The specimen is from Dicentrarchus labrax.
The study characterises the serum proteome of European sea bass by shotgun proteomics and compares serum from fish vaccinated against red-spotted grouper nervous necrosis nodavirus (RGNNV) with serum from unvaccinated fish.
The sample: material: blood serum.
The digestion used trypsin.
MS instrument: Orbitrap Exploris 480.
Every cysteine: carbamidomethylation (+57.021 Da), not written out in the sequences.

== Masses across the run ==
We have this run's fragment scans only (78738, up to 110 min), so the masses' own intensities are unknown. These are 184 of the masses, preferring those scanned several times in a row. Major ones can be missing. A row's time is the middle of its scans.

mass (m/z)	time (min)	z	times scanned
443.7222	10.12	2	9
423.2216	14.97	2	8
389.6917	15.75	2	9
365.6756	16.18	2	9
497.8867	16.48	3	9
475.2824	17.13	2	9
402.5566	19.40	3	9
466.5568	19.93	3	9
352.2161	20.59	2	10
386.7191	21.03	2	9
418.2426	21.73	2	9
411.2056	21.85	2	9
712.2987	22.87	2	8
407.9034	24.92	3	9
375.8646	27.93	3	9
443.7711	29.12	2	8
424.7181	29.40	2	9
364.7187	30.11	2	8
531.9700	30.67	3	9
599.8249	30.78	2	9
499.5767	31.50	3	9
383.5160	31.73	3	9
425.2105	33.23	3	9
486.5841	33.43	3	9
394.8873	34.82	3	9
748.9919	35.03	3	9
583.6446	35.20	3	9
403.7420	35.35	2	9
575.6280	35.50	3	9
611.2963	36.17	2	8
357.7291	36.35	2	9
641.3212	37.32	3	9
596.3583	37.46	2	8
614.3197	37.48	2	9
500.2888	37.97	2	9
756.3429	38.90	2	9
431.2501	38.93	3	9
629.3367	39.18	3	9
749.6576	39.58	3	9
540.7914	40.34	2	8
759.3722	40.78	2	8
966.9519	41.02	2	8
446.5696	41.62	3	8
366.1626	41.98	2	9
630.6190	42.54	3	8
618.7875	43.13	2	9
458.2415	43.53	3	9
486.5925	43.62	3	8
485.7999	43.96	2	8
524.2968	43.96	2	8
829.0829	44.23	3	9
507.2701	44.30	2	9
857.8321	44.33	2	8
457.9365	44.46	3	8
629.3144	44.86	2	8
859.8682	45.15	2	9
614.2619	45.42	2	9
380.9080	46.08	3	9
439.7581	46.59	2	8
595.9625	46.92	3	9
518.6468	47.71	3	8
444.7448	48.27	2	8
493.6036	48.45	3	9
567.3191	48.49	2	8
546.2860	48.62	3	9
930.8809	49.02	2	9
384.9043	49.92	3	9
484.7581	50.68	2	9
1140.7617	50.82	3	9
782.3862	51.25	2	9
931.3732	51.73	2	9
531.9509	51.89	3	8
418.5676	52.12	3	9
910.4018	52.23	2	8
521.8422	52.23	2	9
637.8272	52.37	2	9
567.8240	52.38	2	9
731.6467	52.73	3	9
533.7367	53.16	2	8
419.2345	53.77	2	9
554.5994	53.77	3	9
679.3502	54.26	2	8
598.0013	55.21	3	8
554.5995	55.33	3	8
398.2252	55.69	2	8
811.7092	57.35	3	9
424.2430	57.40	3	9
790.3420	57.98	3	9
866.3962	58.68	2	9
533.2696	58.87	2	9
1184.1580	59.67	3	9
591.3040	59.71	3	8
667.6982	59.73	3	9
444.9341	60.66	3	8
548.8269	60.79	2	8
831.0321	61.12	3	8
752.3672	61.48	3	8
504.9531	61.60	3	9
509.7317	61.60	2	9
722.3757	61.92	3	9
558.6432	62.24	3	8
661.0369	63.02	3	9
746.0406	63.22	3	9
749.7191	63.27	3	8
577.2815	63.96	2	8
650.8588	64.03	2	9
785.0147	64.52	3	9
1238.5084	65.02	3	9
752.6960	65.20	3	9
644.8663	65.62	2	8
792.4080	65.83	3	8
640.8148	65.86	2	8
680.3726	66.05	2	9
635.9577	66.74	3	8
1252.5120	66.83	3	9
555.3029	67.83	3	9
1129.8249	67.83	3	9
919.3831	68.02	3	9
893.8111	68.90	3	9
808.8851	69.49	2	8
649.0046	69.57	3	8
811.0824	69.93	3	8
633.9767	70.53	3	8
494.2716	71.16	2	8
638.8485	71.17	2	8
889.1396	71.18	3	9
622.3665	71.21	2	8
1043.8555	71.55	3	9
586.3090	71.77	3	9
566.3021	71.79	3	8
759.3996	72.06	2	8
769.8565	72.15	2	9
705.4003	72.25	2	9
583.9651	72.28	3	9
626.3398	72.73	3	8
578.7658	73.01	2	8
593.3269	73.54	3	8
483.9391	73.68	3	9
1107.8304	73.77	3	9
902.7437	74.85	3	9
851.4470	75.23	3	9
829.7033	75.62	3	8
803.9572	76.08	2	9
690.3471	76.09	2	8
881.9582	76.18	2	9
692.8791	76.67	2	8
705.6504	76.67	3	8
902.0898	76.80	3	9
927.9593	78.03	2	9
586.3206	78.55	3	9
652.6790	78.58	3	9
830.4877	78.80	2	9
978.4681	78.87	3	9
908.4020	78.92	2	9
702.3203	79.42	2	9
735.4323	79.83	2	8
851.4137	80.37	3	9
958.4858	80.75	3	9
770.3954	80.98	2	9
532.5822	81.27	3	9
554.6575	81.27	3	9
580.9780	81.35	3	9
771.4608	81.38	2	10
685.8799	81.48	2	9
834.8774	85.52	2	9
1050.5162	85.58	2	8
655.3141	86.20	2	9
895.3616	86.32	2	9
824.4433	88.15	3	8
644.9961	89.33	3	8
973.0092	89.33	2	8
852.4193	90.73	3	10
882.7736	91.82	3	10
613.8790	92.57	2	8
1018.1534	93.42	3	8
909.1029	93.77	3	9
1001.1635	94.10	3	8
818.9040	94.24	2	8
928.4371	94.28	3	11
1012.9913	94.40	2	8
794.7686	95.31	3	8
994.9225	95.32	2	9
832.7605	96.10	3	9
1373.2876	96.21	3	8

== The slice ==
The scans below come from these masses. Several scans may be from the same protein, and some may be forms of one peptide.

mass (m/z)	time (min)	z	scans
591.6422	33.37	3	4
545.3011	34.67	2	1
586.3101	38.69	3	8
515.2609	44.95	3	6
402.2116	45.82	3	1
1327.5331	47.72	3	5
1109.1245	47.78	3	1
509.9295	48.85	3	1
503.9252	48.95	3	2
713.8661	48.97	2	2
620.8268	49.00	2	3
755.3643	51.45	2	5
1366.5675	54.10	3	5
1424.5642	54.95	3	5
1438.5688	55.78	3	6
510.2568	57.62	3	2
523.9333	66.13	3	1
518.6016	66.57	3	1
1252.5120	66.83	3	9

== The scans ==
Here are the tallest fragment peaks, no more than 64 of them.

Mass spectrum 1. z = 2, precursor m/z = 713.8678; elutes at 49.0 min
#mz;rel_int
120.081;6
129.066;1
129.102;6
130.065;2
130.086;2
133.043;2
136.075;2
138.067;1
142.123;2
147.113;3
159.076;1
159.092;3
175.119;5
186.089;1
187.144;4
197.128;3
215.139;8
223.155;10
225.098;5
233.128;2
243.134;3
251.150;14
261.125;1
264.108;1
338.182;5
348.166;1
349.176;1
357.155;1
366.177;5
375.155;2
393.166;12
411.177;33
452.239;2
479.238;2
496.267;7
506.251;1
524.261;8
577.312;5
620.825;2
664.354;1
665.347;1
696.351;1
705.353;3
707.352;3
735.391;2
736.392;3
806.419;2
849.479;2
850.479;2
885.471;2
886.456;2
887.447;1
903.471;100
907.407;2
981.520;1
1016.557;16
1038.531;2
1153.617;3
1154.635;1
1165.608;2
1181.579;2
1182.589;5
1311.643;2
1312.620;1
Peak annotations: 175.12: y1 +R, 707.35: y6, 806.42: y7 +V, 903.47: y8 +P, 452.24: y8++, 1016.56: y9 +L, 1153.62: y10 +H, 577.31: y10++, 620.83: y11++ +S, 411.18: b3 +WSH, 524.26: b4 +L, 393.17: b3-H2O, 506.25: b4-H2O, 496.27: a4, 705.35: precursor-NH3++, 159.08: internal SA, 197.13: internal PV, 223.16: internal HL-CO, 225.10: internal SH, 251.15: internal HL, 338.18: internal SHL, 133.04: imm. C(cam), 159.09: imm. W
Interpretation: WSHLPVCTSALR
Est. probability: 0.99
Other contenders: none
Protein: Hemopexin (hpxb, A0A8C4HWD1)

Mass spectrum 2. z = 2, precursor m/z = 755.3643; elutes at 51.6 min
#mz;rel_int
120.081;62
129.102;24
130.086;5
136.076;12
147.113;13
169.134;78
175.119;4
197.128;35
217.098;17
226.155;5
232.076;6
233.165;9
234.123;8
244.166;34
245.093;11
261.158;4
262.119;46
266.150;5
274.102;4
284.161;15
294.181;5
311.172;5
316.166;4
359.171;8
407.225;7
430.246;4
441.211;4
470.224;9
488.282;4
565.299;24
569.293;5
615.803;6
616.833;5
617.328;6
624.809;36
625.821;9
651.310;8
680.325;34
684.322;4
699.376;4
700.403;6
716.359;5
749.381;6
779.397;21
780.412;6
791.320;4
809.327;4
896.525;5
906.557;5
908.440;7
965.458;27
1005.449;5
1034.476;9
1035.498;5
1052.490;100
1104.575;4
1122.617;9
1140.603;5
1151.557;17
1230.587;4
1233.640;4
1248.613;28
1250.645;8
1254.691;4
Peak annotations: 147.11: y1 +K, 244.17: y2 +P, 407.23: y3 +Y, 565.30: y5 +GT, 680.33: y6 +N(+0.98), 779.40: y7 +V, 908.44: y8 +E, 965.46: y9 +G, 1052.49: y10 +S, 1151.56: y11 +V, 1248.61: y12 +P, 624.81: y12++, 262.12: b2 +FN, 359.17: b3 +P, 129.10: y1-H2O, 130.09: y1-NH3, 226.16: y2-H2O, 1034.48: y10-H2O, 615.80: y12-H2O++, 245.09: b2-NH3, 441.21: b4-NH3, 234.12: a2, 169.13: internal PV-CO, 197.13: internal PV, 266.15: internal PVS-H2O, 274.10: internal SGE, 284.16: internal PVS, 311.17: internal NPV, 470.22: internal PVSGE, 569.29: internal PVSGEV, 120.08: imm. F, 136.08: imm. Y
Interpretation: FNPVSGEVN(+0.98)GTYPK
Est. probability: 0.99
Other contenders: none
Protein: Hemopexin (hpxb, A0A8C4HWD1)

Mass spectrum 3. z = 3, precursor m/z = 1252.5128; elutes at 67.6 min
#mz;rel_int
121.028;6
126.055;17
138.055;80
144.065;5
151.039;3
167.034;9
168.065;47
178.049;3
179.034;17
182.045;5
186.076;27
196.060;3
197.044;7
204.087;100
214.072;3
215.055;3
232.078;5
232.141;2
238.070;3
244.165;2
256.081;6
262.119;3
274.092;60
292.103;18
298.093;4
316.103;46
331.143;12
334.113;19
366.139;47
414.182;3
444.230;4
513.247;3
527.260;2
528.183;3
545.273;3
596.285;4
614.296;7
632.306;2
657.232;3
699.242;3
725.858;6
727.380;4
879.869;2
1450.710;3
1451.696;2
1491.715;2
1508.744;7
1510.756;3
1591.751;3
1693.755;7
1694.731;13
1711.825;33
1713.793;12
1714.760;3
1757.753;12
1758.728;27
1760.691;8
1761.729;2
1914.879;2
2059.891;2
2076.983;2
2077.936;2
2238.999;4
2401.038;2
Peak annotations: 244.17: y2 +PK, 262.12: b2 +FN, 545.27: b5 +PVS, 527.26: b5-H2O, 138.06: oxonium HexNAc fragment, 144.07: oxonium HexNAc fragment, 168.07: oxonium HexNAc-2H2O, 186.08: oxonium HexNAc-H2O, 204.09: oxonium HexNAc, 274.09: oxonium NeuAc-H2O, 292.10: oxonium NeuAc, 366.14: oxonium HexHexNAc, 528.18: oxonium Hex2HexNAc, 657.23: oxonium HexHexNAcNeuAc, 1508.74: Y0, 1711.83: Y1, 1914.88: Y2, 2076.98: Y3, 2239.00: Y4, 2401.04: Y5
Interpretation: FNPVSGEVN(+2245.80)GTYPK picked at isotope +1
Est. probability: 0.90
Other contenders: none
Protein: Hemopexin (hpxb, A0A8C4HWD1)

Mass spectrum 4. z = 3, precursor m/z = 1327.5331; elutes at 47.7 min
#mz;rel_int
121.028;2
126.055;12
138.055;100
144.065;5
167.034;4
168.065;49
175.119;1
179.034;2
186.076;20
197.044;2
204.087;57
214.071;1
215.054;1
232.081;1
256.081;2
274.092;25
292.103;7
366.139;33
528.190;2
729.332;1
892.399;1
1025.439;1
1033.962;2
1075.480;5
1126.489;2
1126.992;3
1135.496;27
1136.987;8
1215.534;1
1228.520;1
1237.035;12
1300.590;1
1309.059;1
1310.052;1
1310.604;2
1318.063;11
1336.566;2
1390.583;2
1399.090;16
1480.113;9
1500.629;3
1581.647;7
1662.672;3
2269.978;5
Peak annotations: 175.12: y1 +R, 729.33: b5, 892.40: b6 +Y, 1336.57: b9 +CFH, 138.06: oxonium HexNAc fragment, 144.07: oxonium HexNAc fragment, 168.07: oxonium HexNAc-2H2O, 186.08: oxonium HexNAc-H2O, 204.09: oxonium HexNAc, 274.09: oxonium NeuAc-H2O, 292.10: oxonium NeuAc, 366.14: oxonium HexHexNAc, 528.19: oxonium Hex2HexNAc, 1033.96: Y0++, 1135.50: Y1++, 1237.04: Y2++, 1318.06: Y3++, 1399.09: Y4++, 1480.11: Y5++, 2269.98: Y1
Interpretation: WLEHYYCFHGHN(+1913.68)FTR
Est. probability: 0.90
Other contenders: none
Protein: Hemopexin (hpxb, A0A8C4HWD1)

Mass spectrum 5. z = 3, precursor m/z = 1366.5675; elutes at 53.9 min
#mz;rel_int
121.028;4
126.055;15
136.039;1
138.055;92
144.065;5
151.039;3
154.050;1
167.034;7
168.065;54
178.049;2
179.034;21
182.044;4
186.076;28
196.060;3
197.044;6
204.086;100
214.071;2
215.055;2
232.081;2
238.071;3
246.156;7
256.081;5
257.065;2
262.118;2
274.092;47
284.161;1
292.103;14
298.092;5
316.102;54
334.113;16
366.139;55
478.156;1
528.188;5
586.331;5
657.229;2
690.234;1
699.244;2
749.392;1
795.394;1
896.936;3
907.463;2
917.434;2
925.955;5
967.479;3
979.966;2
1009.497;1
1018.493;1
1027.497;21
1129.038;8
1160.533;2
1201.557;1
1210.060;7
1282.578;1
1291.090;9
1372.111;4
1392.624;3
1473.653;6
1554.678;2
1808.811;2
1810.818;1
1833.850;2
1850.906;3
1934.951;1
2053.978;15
Peak annotations: 246.16: y2 +AR, 586.33: y5 +PKD, 749.39: y6 +Y, 907.46: y8 +GT, 795.39: y15++, 262.12: b2 +FN, 138.06: oxonium HexNAc fragment, 144.07: oxonium HexNAc fragment, 168.07: oxonium HexNAc-2H2O, 186.08: oxonium HexNAc-H2O, 204.09: oxonium HexNAc, 274.09: oxonium NeuAc-H2O, 292.10: oxonium NeuAc, 366.14: oxonium HexHexNAc, 528.19: oxonium Hex2HexNAc, 657.23: oxonium HexHexNAcNeuAc, 925.96: Y0++, 1027.50: Y1++, 1129.04: Y2++, 1210.06: Y3++, 1291.09: Y4++, 1372.11: Y5++, 1850.91: Y0, 2053.98: Y1, 284.16: internal PVS
Interpretation: FNPVSGEVN(+2245.80)GTYPKDAR picked at isotope +1
Est. probability: 0.90
Other contenders: none
Protein: Hemopexin (hpxb, A0A8C4HWD1)

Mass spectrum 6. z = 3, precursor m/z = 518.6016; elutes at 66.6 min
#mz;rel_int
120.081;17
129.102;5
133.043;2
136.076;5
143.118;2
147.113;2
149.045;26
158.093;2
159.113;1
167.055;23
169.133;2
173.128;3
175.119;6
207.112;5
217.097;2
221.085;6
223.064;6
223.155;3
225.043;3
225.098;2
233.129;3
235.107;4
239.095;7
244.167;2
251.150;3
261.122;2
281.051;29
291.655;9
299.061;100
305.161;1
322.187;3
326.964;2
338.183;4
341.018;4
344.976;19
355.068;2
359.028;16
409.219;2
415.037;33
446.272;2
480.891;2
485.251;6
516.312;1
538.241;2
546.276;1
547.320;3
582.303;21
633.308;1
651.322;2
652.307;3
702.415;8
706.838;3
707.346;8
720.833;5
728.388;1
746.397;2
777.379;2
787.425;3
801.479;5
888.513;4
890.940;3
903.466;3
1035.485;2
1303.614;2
Peak annotations: 175.12: y1 +R, 446.27: y4 +SAL, 547.32: y5 +T, 707.35: y6 +C, 903.47: y8 +PV, 538.24: b4, 651.32: b5 +L, 158.09: y1-NH3, 633.31: b5-H2O, 133.04: imm. C(cam)
Interpretation: (+26.02)-TWSHLPVCTSALR
Est. probability: 0.35
Other contenders: something unlisted, 0.65
Protein: Hemopexin (hpxb, A0A8C4HWD1), if the peptide is right

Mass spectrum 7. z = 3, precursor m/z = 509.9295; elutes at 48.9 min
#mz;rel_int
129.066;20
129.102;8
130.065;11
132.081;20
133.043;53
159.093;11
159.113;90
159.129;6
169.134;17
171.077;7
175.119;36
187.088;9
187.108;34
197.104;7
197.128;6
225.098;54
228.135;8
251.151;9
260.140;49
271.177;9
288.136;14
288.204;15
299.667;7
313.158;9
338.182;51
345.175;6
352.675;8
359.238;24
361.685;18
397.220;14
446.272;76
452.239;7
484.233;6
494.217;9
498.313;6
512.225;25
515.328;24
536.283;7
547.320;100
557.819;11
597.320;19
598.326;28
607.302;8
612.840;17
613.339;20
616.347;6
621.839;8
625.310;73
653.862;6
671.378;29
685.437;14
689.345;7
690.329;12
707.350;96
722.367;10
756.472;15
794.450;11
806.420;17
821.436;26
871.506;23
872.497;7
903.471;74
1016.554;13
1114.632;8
Compared with scan 1, the neutral mass is about 101.05 Da heavier. Shared peaks include that scan's y1, y6, y7, y8, y8++ and y9. Shifted by that mass: that scan's b3 to 512.23 (b4 here), b4 to 625.31 (b5 here).
Peak annotations: 175.12: y1 +R, 288.20: y2 +L, 359.24: y3 +A, 446.27: y4 +S, 547.32: y5 +T, 707.35: y6 +C, 806.42: y7 +V, 903.47: y8 +P, 452.24: y8++, 1016.55: y9 +L, 288.14: b2 +TW, 512.23: b4 +SH, 625.31: b5 +L, 313.16: b5++, 722.37: b6 +P, 361.69: b6++, 821.44: b7 +V, 271.18: y2-NH3, 689.35: y6-H2O, 690.33: y6-NH3, 345.18: y6-H2O++, 494.22: b4-H2O, 607.30: b5-H2O, 352.68: b6-H2O++, 260.14: a2, 484.23: a4, 169.13: internal PV-CO, 197.10: internal SH-CO, 197.13: internal PV, 225.10: internal SH, 251.15: internal HL, 338.18: internal SHL, 133.04: imm. C(cam), 159.09: imm. W
Interpretation: TWSHLPVCTSALR
Est. probability: 0.99
Other contenders: none
Protein: Hemopexin (hpxb, A0A8C4HWD1)

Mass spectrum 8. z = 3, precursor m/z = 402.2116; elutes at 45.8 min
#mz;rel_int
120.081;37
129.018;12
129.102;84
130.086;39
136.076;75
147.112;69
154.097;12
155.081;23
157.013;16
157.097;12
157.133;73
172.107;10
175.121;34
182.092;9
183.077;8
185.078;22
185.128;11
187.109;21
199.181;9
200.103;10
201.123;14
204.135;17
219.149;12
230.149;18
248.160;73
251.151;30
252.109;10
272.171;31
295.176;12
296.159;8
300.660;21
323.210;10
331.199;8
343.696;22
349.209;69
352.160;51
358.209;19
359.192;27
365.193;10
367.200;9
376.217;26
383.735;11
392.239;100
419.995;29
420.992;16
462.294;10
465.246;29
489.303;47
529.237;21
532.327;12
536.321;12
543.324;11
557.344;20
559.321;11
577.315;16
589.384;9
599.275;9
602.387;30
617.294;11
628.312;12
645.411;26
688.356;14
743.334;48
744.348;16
Peak annotations: 147.11: y1 +K, 248.16: y2 +T, 349.21: y3 +T, 462.29: y4 +I, 577.32: y5 +D, 352.16: b3 +DVH, 465.25: b4 +L, 628.31: b5 +Y, 743.33: b6 +D, 129.10: y1-H2O, 130.09: y1-NH3, 230.15: y2-H2O, 331.20: y3-H2O, 187.11: a2, 529.24: internal HLYD, 136.08: imm. Y
Interpretation: DVHLYDITTK
Est. probability: 0.99
Other contenders: none
Protein: Hemopexin (hpxb, A0A8C4HWD1)

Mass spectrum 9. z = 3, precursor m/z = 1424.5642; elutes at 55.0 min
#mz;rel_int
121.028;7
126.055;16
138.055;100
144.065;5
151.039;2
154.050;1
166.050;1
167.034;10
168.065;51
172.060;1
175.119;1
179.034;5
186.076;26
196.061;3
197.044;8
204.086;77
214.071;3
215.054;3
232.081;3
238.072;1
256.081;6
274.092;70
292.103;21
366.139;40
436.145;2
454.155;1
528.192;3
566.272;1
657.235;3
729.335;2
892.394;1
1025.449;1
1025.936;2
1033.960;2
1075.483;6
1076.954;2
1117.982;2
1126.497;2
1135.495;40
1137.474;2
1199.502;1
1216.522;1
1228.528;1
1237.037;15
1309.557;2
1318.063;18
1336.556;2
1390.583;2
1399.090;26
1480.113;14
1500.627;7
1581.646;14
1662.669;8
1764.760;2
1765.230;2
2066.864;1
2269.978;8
Peak annotations: 175.12: y1 +R, 566.27: b4, 729.34: b5 +Y, 892.39: b6 +Y, 1199.50: b8 +CF, 1336.56: b9 +H, 138.06: oxonium HexNAc fragment, 144.07: oxonium HexNAc fragment, 168.07: oxonium HexNAc-2H2O, 186.08: oxonium HexNAc-H2O, 204.09: oxonium HexNAc, 274.09: oxonium NeuAc-H2O, 292.10: oxonium NeuAc, 366.14: oxonium HexHexNAc, 528.19: oxonium Hex2HexNAc, 657.24: oxonium HexHexNAcNeuAc, 1033.96: Y0++, 1135.50: Y1++, 1237.04: Y2++, 1318.06: Y3++, 1399.09: Y4++, 1480.11: Y5++, 2269.98: Y1
Interpretation: WLEHYYCFHGHN(+2204.77)FTR
Est. probability: 0.90
Other contenders: none
Protein: Hemopexin (hpxb, A0A8C4HWD1)

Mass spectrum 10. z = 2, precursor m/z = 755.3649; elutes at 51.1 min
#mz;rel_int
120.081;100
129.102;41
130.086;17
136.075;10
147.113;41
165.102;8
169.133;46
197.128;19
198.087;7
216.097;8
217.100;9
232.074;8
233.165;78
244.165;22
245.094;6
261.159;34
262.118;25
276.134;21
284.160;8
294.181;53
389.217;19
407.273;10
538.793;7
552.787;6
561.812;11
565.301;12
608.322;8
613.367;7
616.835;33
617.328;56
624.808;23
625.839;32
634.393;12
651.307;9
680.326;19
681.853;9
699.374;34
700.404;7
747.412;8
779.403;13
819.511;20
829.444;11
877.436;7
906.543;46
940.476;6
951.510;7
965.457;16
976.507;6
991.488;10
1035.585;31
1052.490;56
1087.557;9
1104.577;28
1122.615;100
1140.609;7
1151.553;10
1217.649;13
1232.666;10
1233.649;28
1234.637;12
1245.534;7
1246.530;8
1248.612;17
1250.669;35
The same precursor as scan 2. Shared peaks include scan 2's y2, y5, y6, y9, y10, y11, y12 and y12++.
Peak annotations: 147.11: y1 +K, 244.17: y2 +P, 565.30: y5 +GTY, 680.33: y6 +N(+0.98), 965.46: y9 +GEV, 1052.49: y10 +S, 1151.55: y11 +V, 1248.61: y12 +P, 624.81: y12++, 262.12: b2 +FN, 129.10: y1-H2O, 130.09: y1-NH3, 389.22: y3-H2O, 245.09: b2-NH3, 284.16: internal PVS, 120.08: imm. F, 136.08: imm. Y
Interpretation: FNPVSGEVN(+0.98)GTYPK
Est. probability: 0.99
Other contenders: none
Protein: Hemopexin (hpxb, A0A8C4HWD1)

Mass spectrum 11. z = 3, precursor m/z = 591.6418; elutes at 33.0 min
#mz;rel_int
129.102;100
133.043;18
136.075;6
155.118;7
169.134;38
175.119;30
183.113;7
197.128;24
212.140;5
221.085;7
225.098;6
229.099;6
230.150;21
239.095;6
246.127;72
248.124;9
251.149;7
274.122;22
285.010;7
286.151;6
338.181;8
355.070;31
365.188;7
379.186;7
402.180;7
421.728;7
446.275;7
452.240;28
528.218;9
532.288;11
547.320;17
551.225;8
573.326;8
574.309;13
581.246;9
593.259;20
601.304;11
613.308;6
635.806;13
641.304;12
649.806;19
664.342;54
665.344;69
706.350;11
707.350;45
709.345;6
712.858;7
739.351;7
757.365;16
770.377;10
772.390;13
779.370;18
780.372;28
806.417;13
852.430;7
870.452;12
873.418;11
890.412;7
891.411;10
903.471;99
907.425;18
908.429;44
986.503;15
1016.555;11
Compared with scan 7, this peptide measures about 245.14 Da heavier. Shared peaks include scan 7's y1, y4, y5, y6, y7, y8, y8++ and y9. Moved by the same mass: scan 7's b4 to 757.37 (b6 here), b5 to 870.45 (b7 here).
Peak annotations: 175.12: y1 +R, 446.28: y4 +SAL, 547.32: y5 +T, 707.35: y6 +C, 806.42: y7 +V, 903.47: y8 +P, 452.24: y8++, 1016.56: y9 +L, 772.39: y13++, 230.15: b2 +TK, 757.37: b6, 379.19: b6++, 870.45: b7 +L, 712.86: y12-H2O++, 212.14: b2-H2O, 739.35: b6-H2O, 852.43: b7-H2O, 338.18: internal SHL, 528.22: internal TW(+15.99)SH, 133.04: imm. C(cam)
Interpretation: TKTW(+15.99)SHLPVCTSALR
Est. probability: 0.60
Other contenders: TKTWSH(+15.99)LPVCTSALR, 0.10; something unlisted, 0.30
Protein: Hemopexin (hpxb, A0A8C4HWD1), if the peptide is right

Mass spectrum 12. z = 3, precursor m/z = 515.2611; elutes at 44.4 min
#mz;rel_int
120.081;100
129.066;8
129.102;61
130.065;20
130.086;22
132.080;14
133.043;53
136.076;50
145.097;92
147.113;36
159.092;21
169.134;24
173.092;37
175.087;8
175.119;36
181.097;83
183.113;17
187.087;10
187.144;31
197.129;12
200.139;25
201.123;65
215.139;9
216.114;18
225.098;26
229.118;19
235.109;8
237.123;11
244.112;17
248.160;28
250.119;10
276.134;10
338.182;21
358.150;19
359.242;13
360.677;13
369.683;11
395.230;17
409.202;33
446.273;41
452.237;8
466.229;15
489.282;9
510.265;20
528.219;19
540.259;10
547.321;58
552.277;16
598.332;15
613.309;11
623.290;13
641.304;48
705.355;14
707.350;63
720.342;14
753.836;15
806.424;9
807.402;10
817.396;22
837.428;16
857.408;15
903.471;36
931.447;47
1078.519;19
Relative to scan 7, this peptide measures about 15.99 Da heavier. The peaks in common include that scan's y1, y3, y4, y5, y6, y7, y8 and y8++. Moved by the same mass, divided by the ion's charge: that scan's b4 to 528.22, b5 to 641.30, b6++ to 369.68, b7 to 837.43.
Peak annotations: 175.12: y1 +R, 359.24: y3 +AL, 446.27: y4 +S, 547.32: y5 +T, 707.35: y6 +C, 806.42: y7 +V, 903.47: y8 +P, 452.24: y8++, 528.22: b4, 641.30: b5 +L, 369.68: b6++ +P, 837.43: b7 +V, 623.29: b5-H2O, 720.34: b6-H2O, 360.68: b6-H2O++, 276.13: a2, 613.31: a5, 338.18: internal SHL, 540.26: internal W(+15.99)SHL, 133.04: imm. C(cam), 159.09: imm. W
Interpretation: TW(+15.99)SHLPVCTSALR
Est. probability: 0.65
Other contenders: TWSH(+15.99)LPVCTSALR, 0.05; something unlisted, 0.30
Protein: Hemopexin (hpxb, A0A8C4HWD1), if the peptide is right

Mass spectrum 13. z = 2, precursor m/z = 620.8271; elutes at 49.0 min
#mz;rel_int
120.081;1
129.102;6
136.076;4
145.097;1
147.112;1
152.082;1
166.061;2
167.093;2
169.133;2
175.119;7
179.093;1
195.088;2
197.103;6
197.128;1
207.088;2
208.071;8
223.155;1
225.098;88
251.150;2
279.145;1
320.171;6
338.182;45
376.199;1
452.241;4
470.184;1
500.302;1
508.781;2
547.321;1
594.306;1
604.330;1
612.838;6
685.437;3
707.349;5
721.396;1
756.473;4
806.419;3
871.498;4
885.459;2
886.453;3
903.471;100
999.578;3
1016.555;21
Compared with scan 1, this peptide measures about 186.08 Da lighter. Recurring here: that scan's y1, y6, y7, y8, y8++ and y9. Moved by the same mass: scan 1's b3 to 225.10 (b2 here), b4 to 338.18 (b3 here).
Peak annotations: 175.12: y1 +R, 547.32: y5, 707.35: y6 +C, 806.42: y7 +V, 903.47: y8 +P, 452.24: y8++, 1016.56: y9 +L, 508.78: y9++, 225.10: b2 +SH, 338.18: b3 +L, 885.46: y8-H2O, 886.45: y8-NH3, 207.09: b2-H2O, 320.17: b3-H2O, 197.10: a2, 169.13: internal PV-CO, 197.13: internal PV, 223.16: internal HL-CO, 251.15: internal HL
Interpretation: SHLPVCTSALR
Est. probability: 0.99
Other contenders: none
Protein: Hemopexin (hpxb, A0A8C4HWD1)

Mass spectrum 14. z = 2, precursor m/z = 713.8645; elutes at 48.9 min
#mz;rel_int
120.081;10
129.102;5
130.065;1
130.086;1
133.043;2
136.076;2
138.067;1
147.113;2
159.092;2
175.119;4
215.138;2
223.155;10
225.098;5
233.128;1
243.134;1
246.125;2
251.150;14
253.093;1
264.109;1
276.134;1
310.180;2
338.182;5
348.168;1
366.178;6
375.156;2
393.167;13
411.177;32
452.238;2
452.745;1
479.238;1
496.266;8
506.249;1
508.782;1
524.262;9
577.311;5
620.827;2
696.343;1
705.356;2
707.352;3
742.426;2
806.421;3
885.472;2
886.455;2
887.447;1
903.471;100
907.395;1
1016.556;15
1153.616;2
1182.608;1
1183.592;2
Same precursor as scan 1 and at about the same time. Shared peaks include that scan's y6, y7, y8, y8++, y9, y10, y10++ and y11++.
Peak annotations: 175.12: y1 +R, 707.35: y6, 806.42: y7 +V, 903.47: y8 +P, 452.24: y8++, 1016.56: y9 +L, 508.78: y9++, 1153.62: y10 +H, 577.31: y10++, 620.83: y11++ +S, 411.18: b3 +WSH, 524.26: b4 +L, 393.17: b3-H2O, 506.25: b4-H2O, 246.13: a2, 496.27: a4, 705.36: precursor-NH3++, 223.16: internal HL-CO, 225.10: internal SH, 251.15: internal HL, 338.18: internal SHL, 133.04: imm. C(cam), 159.09: imm. W
Interpretation: WSHLPVCTSALR
Est. probability: 0.99
Other contenders: none
Protein: Hemopexin (hpxb, A0A8C4HWD1)

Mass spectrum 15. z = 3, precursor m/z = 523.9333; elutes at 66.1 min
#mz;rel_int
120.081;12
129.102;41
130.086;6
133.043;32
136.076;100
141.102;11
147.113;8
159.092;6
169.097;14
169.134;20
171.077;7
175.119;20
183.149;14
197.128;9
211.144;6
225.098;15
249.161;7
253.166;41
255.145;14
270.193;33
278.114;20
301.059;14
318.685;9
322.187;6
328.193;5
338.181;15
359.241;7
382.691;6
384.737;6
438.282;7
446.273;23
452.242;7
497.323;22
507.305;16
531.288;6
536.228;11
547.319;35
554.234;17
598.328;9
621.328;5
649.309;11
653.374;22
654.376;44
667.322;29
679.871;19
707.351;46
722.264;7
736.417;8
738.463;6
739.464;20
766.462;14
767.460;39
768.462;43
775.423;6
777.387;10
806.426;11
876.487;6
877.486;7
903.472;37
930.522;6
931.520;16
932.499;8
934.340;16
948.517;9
Compared with scan 7, the neutral mass is about 42.01 Da heavier. Recurring here: that scan's y1, y3, y4, y5, y6, y7, y8 and y8++. Moved by the same mass, divided by the ion's charge: that scan's b4 to 554.23, b5 to 667.32, b6++ to 382.69.
Peak annotations: 175.12: y1 +R, 359.24: y3 +AL, 446.27: y4 +S, 547.32: y5 +T, 707.35: y6 +C, 806.43: y7 +V, 903.47: y8 +P, 452.24: y8++, 554.23: b4, 667.32: b5 +L, 382.69: b6++ +P, 270.19: y2-H2O, 536.23: b4-H2O, 649.31: b5-H2O, 338.18: internal SHL, 133.04: imm. C(cam), 159.09: imm. W
Interpretation: (+42.01)-TWSHLPVCTSALR
Est. probability: 0.75
Other contenders: something unlisted, 0.25
Protein: Hemopexin (hpxb, A0A8C4HWD1), if the peptide is right

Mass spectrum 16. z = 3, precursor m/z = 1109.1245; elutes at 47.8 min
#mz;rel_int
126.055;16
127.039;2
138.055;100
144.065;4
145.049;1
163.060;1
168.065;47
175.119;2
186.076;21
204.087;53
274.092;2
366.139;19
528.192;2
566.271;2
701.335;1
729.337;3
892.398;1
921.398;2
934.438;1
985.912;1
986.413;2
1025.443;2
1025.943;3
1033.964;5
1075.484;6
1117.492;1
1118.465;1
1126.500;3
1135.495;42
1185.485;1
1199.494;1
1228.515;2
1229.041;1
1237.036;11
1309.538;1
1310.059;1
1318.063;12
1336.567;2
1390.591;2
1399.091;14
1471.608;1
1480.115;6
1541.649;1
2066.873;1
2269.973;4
Peak annotations: 175.12: y1 +R, 566.27: b4, 729.34: b5 +Y, 892.40: b6 +Y, 1199.49: b8 +CF, 1336.57: b9 +H, 701.34: a5, 138.06: oxonium HexNAc fragment, 144.07: oxonium HexNAc fragment, 168.07: oxonium HexNAc-2H2O, 186.08: oxonium HexNAc-H2O, 204.09: oxonium HexNAc, 366.14: oxonium HexHexNAc, 528.19: oxonium Hex2HexNAc, 1033.96: Y0++, 1135.50: Y1++, 1237.04: Y2++, 1318.06: Y3++, 1399.09: Y4++, 1480.12: Y5++, 2269.97: Y1
Interpretation: WLEHYYCFHGHN(+1257.45)FTR picked at isotope +1
Est. probability: 0.90
Other contenders: none
Protein: Hemopexin (hpxb, A0A8C4HWD1)

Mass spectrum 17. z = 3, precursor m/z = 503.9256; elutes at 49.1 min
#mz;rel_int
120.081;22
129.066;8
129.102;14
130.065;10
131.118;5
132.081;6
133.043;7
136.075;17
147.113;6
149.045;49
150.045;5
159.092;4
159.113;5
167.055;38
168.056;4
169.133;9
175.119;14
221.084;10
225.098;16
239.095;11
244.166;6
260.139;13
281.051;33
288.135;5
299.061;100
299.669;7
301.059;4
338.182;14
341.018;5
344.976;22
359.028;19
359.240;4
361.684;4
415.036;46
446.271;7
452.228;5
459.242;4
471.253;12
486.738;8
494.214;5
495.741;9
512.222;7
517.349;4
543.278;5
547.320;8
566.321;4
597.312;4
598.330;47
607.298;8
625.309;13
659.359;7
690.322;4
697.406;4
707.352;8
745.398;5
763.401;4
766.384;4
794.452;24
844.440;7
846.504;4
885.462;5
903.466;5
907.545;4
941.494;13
Peak annotations: -
Interpretation: unknown

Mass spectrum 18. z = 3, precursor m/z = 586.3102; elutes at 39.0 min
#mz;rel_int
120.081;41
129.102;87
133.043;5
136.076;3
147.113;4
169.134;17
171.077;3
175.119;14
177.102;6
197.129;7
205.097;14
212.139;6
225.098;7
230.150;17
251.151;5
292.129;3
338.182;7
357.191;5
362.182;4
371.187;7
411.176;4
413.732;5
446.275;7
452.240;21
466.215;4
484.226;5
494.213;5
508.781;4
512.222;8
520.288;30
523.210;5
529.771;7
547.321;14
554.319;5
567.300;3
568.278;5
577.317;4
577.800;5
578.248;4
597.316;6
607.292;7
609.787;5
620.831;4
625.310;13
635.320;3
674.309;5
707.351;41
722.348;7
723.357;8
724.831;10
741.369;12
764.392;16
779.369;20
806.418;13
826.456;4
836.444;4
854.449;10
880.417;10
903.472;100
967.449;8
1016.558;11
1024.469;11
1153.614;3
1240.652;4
Against scan 7, this peptide measures about 229.14 Da heavier. The peaks in common include scan 7's y1, y4, y5, y6, y7, y8, y8++ and y9. Shifted by that mass: scan 7's b4 to 741.37 (b6 here), b5 to 854.45 (b7 here).
Peak annotations: 175.12: y1 +R, 446.28: y4 +SAL, 547.32: y5 +T, 707.35: y6 +C, 806.42: y7 +V, 903.47: y8 +P, 452.24: y8++, 1016.56: y9 +L, 508.78: y9++, 1153.61: y10 +H, 577.32: y10++, 1240.65: y11 +S, 620.83: y11++, 764.39: y13++ +TW, 230.15: b2 +TK, 741.37: b6, 371.19: b6++, 854.45: b7 +L, 212.14: b2-H2O, 723.36: b6-H2O, 362.18: b6-H2O++, 836.44: b7-H2O, 826.46: a7, 169.13: internal PV-CO, 197.13: internal PV, 225.10: internal SH, 251.15: internal HL, 338.18: internal SHL, 411.18: internal WSH, 512.22: internal TWSH, 133.04: imm. C(cam)
Interpretation: TKTWSHLPVCTSALR
Est. probability: 0.99
Other contenders: none
Protein: Hemopexin (hpxb, A0A8C4HWD1)
Further peaks fit a co-eluting peptide: FGSTGSDPTFR, 2+, precursor 586.27. Ions: 205.10: b2, 292.13: b3, 520.29: y4, 722.35: y6, 779.37: y7, 880.42: y8, 967.45: y9, 1024.47: y10

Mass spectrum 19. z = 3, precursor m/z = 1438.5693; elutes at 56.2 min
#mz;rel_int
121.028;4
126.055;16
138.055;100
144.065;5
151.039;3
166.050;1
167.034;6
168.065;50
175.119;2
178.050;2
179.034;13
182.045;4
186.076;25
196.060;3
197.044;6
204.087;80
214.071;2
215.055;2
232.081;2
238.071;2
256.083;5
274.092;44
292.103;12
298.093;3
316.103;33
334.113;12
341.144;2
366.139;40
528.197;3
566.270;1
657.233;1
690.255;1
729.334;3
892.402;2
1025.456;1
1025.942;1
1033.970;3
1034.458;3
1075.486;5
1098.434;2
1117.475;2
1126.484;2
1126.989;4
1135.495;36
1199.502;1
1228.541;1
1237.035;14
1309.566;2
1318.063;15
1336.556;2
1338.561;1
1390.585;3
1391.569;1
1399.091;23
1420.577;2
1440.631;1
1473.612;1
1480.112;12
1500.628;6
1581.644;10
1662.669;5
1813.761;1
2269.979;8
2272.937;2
Peak annotations: 175.12: y1 +R, 1338.56: y10, 566.27: b4, 729.33: b5 +Y, 892.40: b6 +Y, 1199.50: b8 +CF, 1336.56: b9 +H, 138.06: oxonium HexNAc fragment, 144.07: oxonium HexNAc fragment, 168.07: oxonium HexNAc-2H2O, 186.08: oxonium HexNAc-H2O, 204.09: oxonium HexNAc, 274.09: oxonium NeuAc-H2O, 292.10: oxonium NeuAc, 366.14: oxonium HexHexNAc, 528.20: oxonium Hex2HexNAc, 657.23: oxonium HexHexNAcNeuAc, 1033.97: Y0++, 1135.50: Y1++, 1237.04: Y2++, 1318.06: Y3++, 1399.09: Y4++, 1480.11: Y5++, 2269.98: Y1
Interpretation: WLEHYYCFHGHN(+2245.80)FTR picked at isotope +1
Est. probability: 0.90
Other contenders: none
Protein: Hemopexin (hpxb, A0A8C4HWD1)

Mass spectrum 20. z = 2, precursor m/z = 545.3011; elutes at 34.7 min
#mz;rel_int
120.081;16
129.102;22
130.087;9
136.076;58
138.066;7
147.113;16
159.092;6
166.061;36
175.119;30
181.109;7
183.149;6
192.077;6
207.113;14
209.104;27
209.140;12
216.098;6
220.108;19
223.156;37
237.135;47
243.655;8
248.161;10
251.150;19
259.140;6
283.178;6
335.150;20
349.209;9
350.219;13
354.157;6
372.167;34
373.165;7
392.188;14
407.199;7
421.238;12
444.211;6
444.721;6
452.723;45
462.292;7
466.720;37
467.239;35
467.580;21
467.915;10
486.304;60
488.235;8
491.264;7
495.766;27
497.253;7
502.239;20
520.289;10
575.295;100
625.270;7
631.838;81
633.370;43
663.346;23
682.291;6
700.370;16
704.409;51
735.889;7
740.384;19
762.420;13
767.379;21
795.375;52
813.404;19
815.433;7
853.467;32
Against scan 8, the neutral mass is about 115.03 Da lighter. Recurring here: scan 8's y1, y2, y3 and y4. Shifted by that mass: scan 8's b3 to 237.14 (b2 here), b4 to 350.22 (b3 here).
Peak annotations: 147.11: y1 +K, 248.16: y2 +T, 349.21: y3 +T, 462.29: y4 +I, 740.38: y6 +YD, 853.47: y7 +L, 495.77: y8++ +H, 237.14: b2 +VH, 350.22: b3 +L, 129.10: y1-H2O, 130.09: y1-NH3, 209.14: a2, 136.08: imm. Y
Interpretation: VHLYDITTK
Est. probability: 0.99
Other contenders: none
Protein: Hemopexin (hpxb, A0A8C4HWD1)

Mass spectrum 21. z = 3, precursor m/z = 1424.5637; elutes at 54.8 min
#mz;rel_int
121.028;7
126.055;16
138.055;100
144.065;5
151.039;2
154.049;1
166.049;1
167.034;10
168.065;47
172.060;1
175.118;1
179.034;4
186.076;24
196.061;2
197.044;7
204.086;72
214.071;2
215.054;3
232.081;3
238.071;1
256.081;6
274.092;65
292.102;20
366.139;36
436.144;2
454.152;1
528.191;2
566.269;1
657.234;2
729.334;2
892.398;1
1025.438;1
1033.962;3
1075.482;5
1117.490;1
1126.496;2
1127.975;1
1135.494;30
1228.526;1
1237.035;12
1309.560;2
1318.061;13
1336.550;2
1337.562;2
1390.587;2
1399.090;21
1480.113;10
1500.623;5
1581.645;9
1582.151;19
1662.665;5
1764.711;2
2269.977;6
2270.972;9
Peak annotations: 175.12: y1 +R, 566.27: b4, 729.33: b5 +Y, 892.40: b6 +Y, 1336.55: b9 +CFH, 138.06: oxonium HexNAc fragment, 144.07: oxonium HexNAc fragment, 168.07: oxonium HexNAc-2H2O, 186.08: oxonium HexNAc-H2O, 204.09: oxonium HexNAc, 274.09: oxonium NeuAc-H2O, 292.10: oxonium NeuAc, 366.14: oxonium HexHexNAc, 528.19: oxonium Hex2HexNAc, 657.23: oxonium HexHexNAcNeuAc, 1033.96: Y0++, 1135.49: Y1++, 1237.04: Y2++, 1318.06: Y3++, 1399.09: Y4++, 1480.11: Y5++, 2269.98: Y1, 1337.56: b9 M+1, 2270.97: Y1 M+1
Interpretation: WLEHYYCFHGHN(+2204.77)FTR
Est. probability: 0.90
Other contenders: none
Protein: Hemopexin (hpxb, A0A8C4HWD1)

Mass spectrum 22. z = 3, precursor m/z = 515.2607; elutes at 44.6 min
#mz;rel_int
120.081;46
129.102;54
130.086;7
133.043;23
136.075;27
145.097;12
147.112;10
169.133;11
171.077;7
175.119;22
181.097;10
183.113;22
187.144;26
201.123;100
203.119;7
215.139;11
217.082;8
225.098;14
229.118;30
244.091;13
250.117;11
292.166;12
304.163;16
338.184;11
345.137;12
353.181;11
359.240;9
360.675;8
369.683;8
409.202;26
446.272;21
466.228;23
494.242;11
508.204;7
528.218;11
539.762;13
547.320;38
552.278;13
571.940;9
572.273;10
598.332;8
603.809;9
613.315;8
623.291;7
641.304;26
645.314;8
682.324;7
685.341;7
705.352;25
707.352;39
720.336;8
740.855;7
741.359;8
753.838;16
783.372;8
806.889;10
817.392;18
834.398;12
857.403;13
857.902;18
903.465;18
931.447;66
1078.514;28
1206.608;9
Relative to scan 7, this peptide measures about 15.99 Da heavier. Shared peaks include scan 7's y1, y3, y4, y5, y6 and y8. Moved by the same mass, divided by the ion's charge: scan 7's b4 to 528.22, b5 to 641.30, b6++ to 369.68.
Peak annotations: 175.12: y1 +R, 359.24: y3 +AL, 446.27: y4 +S, 547.32: y5 +T, 707.35: y6 +C, 903.47: y8 +PV, 528.22: b4, 641.30: b5 +L, 369.68: b6++ +P, 623.29: b5-H2O, 360.68: b6-H2O++, 133.04: imm. C(cam)
Interpretation: TW(+15.99)SHLPVCTSALR
Est. probability: 0.65
Other contenders: TWSH(+15.99)LPVCTSALR, 0.05; something unlisted, 0.30
Protein: Hemopexin (hpxb, A0A8C4HWD1), if the peptide is right

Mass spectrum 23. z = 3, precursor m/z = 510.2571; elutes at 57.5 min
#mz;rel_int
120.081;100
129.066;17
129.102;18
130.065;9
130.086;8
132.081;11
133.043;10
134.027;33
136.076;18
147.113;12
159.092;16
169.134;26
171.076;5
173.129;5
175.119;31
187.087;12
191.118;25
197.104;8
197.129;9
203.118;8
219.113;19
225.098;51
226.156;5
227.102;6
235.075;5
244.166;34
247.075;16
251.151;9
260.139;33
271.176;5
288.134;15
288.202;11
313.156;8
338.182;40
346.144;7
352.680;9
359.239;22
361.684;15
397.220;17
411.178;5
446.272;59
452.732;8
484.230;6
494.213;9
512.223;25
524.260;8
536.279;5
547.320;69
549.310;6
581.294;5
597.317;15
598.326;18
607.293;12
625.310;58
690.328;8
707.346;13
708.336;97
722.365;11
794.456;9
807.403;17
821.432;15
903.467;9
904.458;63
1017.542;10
Peak annotations: -
Interpretation: unidentified

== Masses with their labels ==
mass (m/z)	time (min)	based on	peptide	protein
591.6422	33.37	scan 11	TKTW(+15.99)SHLPVCTSALR (uncertain)	hpxb, if the peptide is right
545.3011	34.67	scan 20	VHLYDITTK	hpxb
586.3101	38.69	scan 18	TKTWSHLPVCTSALR	hpxb
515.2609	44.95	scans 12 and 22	TW(+15.99)SHLPVCTSALR (uncertain)	hpxb, if the peptide is right
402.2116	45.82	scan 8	DVHLYDITTK	hpxb
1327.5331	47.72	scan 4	WLEHYYCFHGHN(+1913.68)FTR	hpxb
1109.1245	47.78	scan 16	WLEHYYCFHGHN(+1257.45)FTR picked at isotope +1	hpxb
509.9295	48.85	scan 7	TWSHLPVCTSALR	hpxb
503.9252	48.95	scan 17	unknown	-
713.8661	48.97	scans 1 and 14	WSHLPVCTSALR	hpxb
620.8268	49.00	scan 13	SHLPVCTSALR	hpxb
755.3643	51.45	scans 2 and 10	FNPVSGEVN(+0.98)GTYPK	hpxb
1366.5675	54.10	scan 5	FNPVSGEVN(+2245.80)GTYPKDAR picked at isotope +1	hpxb
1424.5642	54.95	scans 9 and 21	WLEHYYCFHGHN(+2204.77)FTR	hpxb
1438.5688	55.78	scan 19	WLEHYYCFHGHN(+2245.80)FTR picked at isotope +1	hpxb
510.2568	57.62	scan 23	unknown	-
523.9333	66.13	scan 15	(+42.01)-TWSHLPVCTSALR (uncertain)	hpxb, if the peptide is right
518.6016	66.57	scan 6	(+26.02)-TWSHLPVCTSALR (only a guess)	hpxb, if the peptide is right
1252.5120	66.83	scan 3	FNPVSGEVN(+2245.80)GTYPK picked at isotope +1	hpxb

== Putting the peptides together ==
- Scans 1, 2, 3, 4, 5, 7, 8, 9, 10, 13, 14, 16, 18, 19, 20 and 21: 9 peptides of Hemopexin (hpxb, A0A8C4HWD1). These scans cover residues 182-191 and 195-241 of its 449 residues. Scans 6, 11, 12, 15 and 22 may belong here too.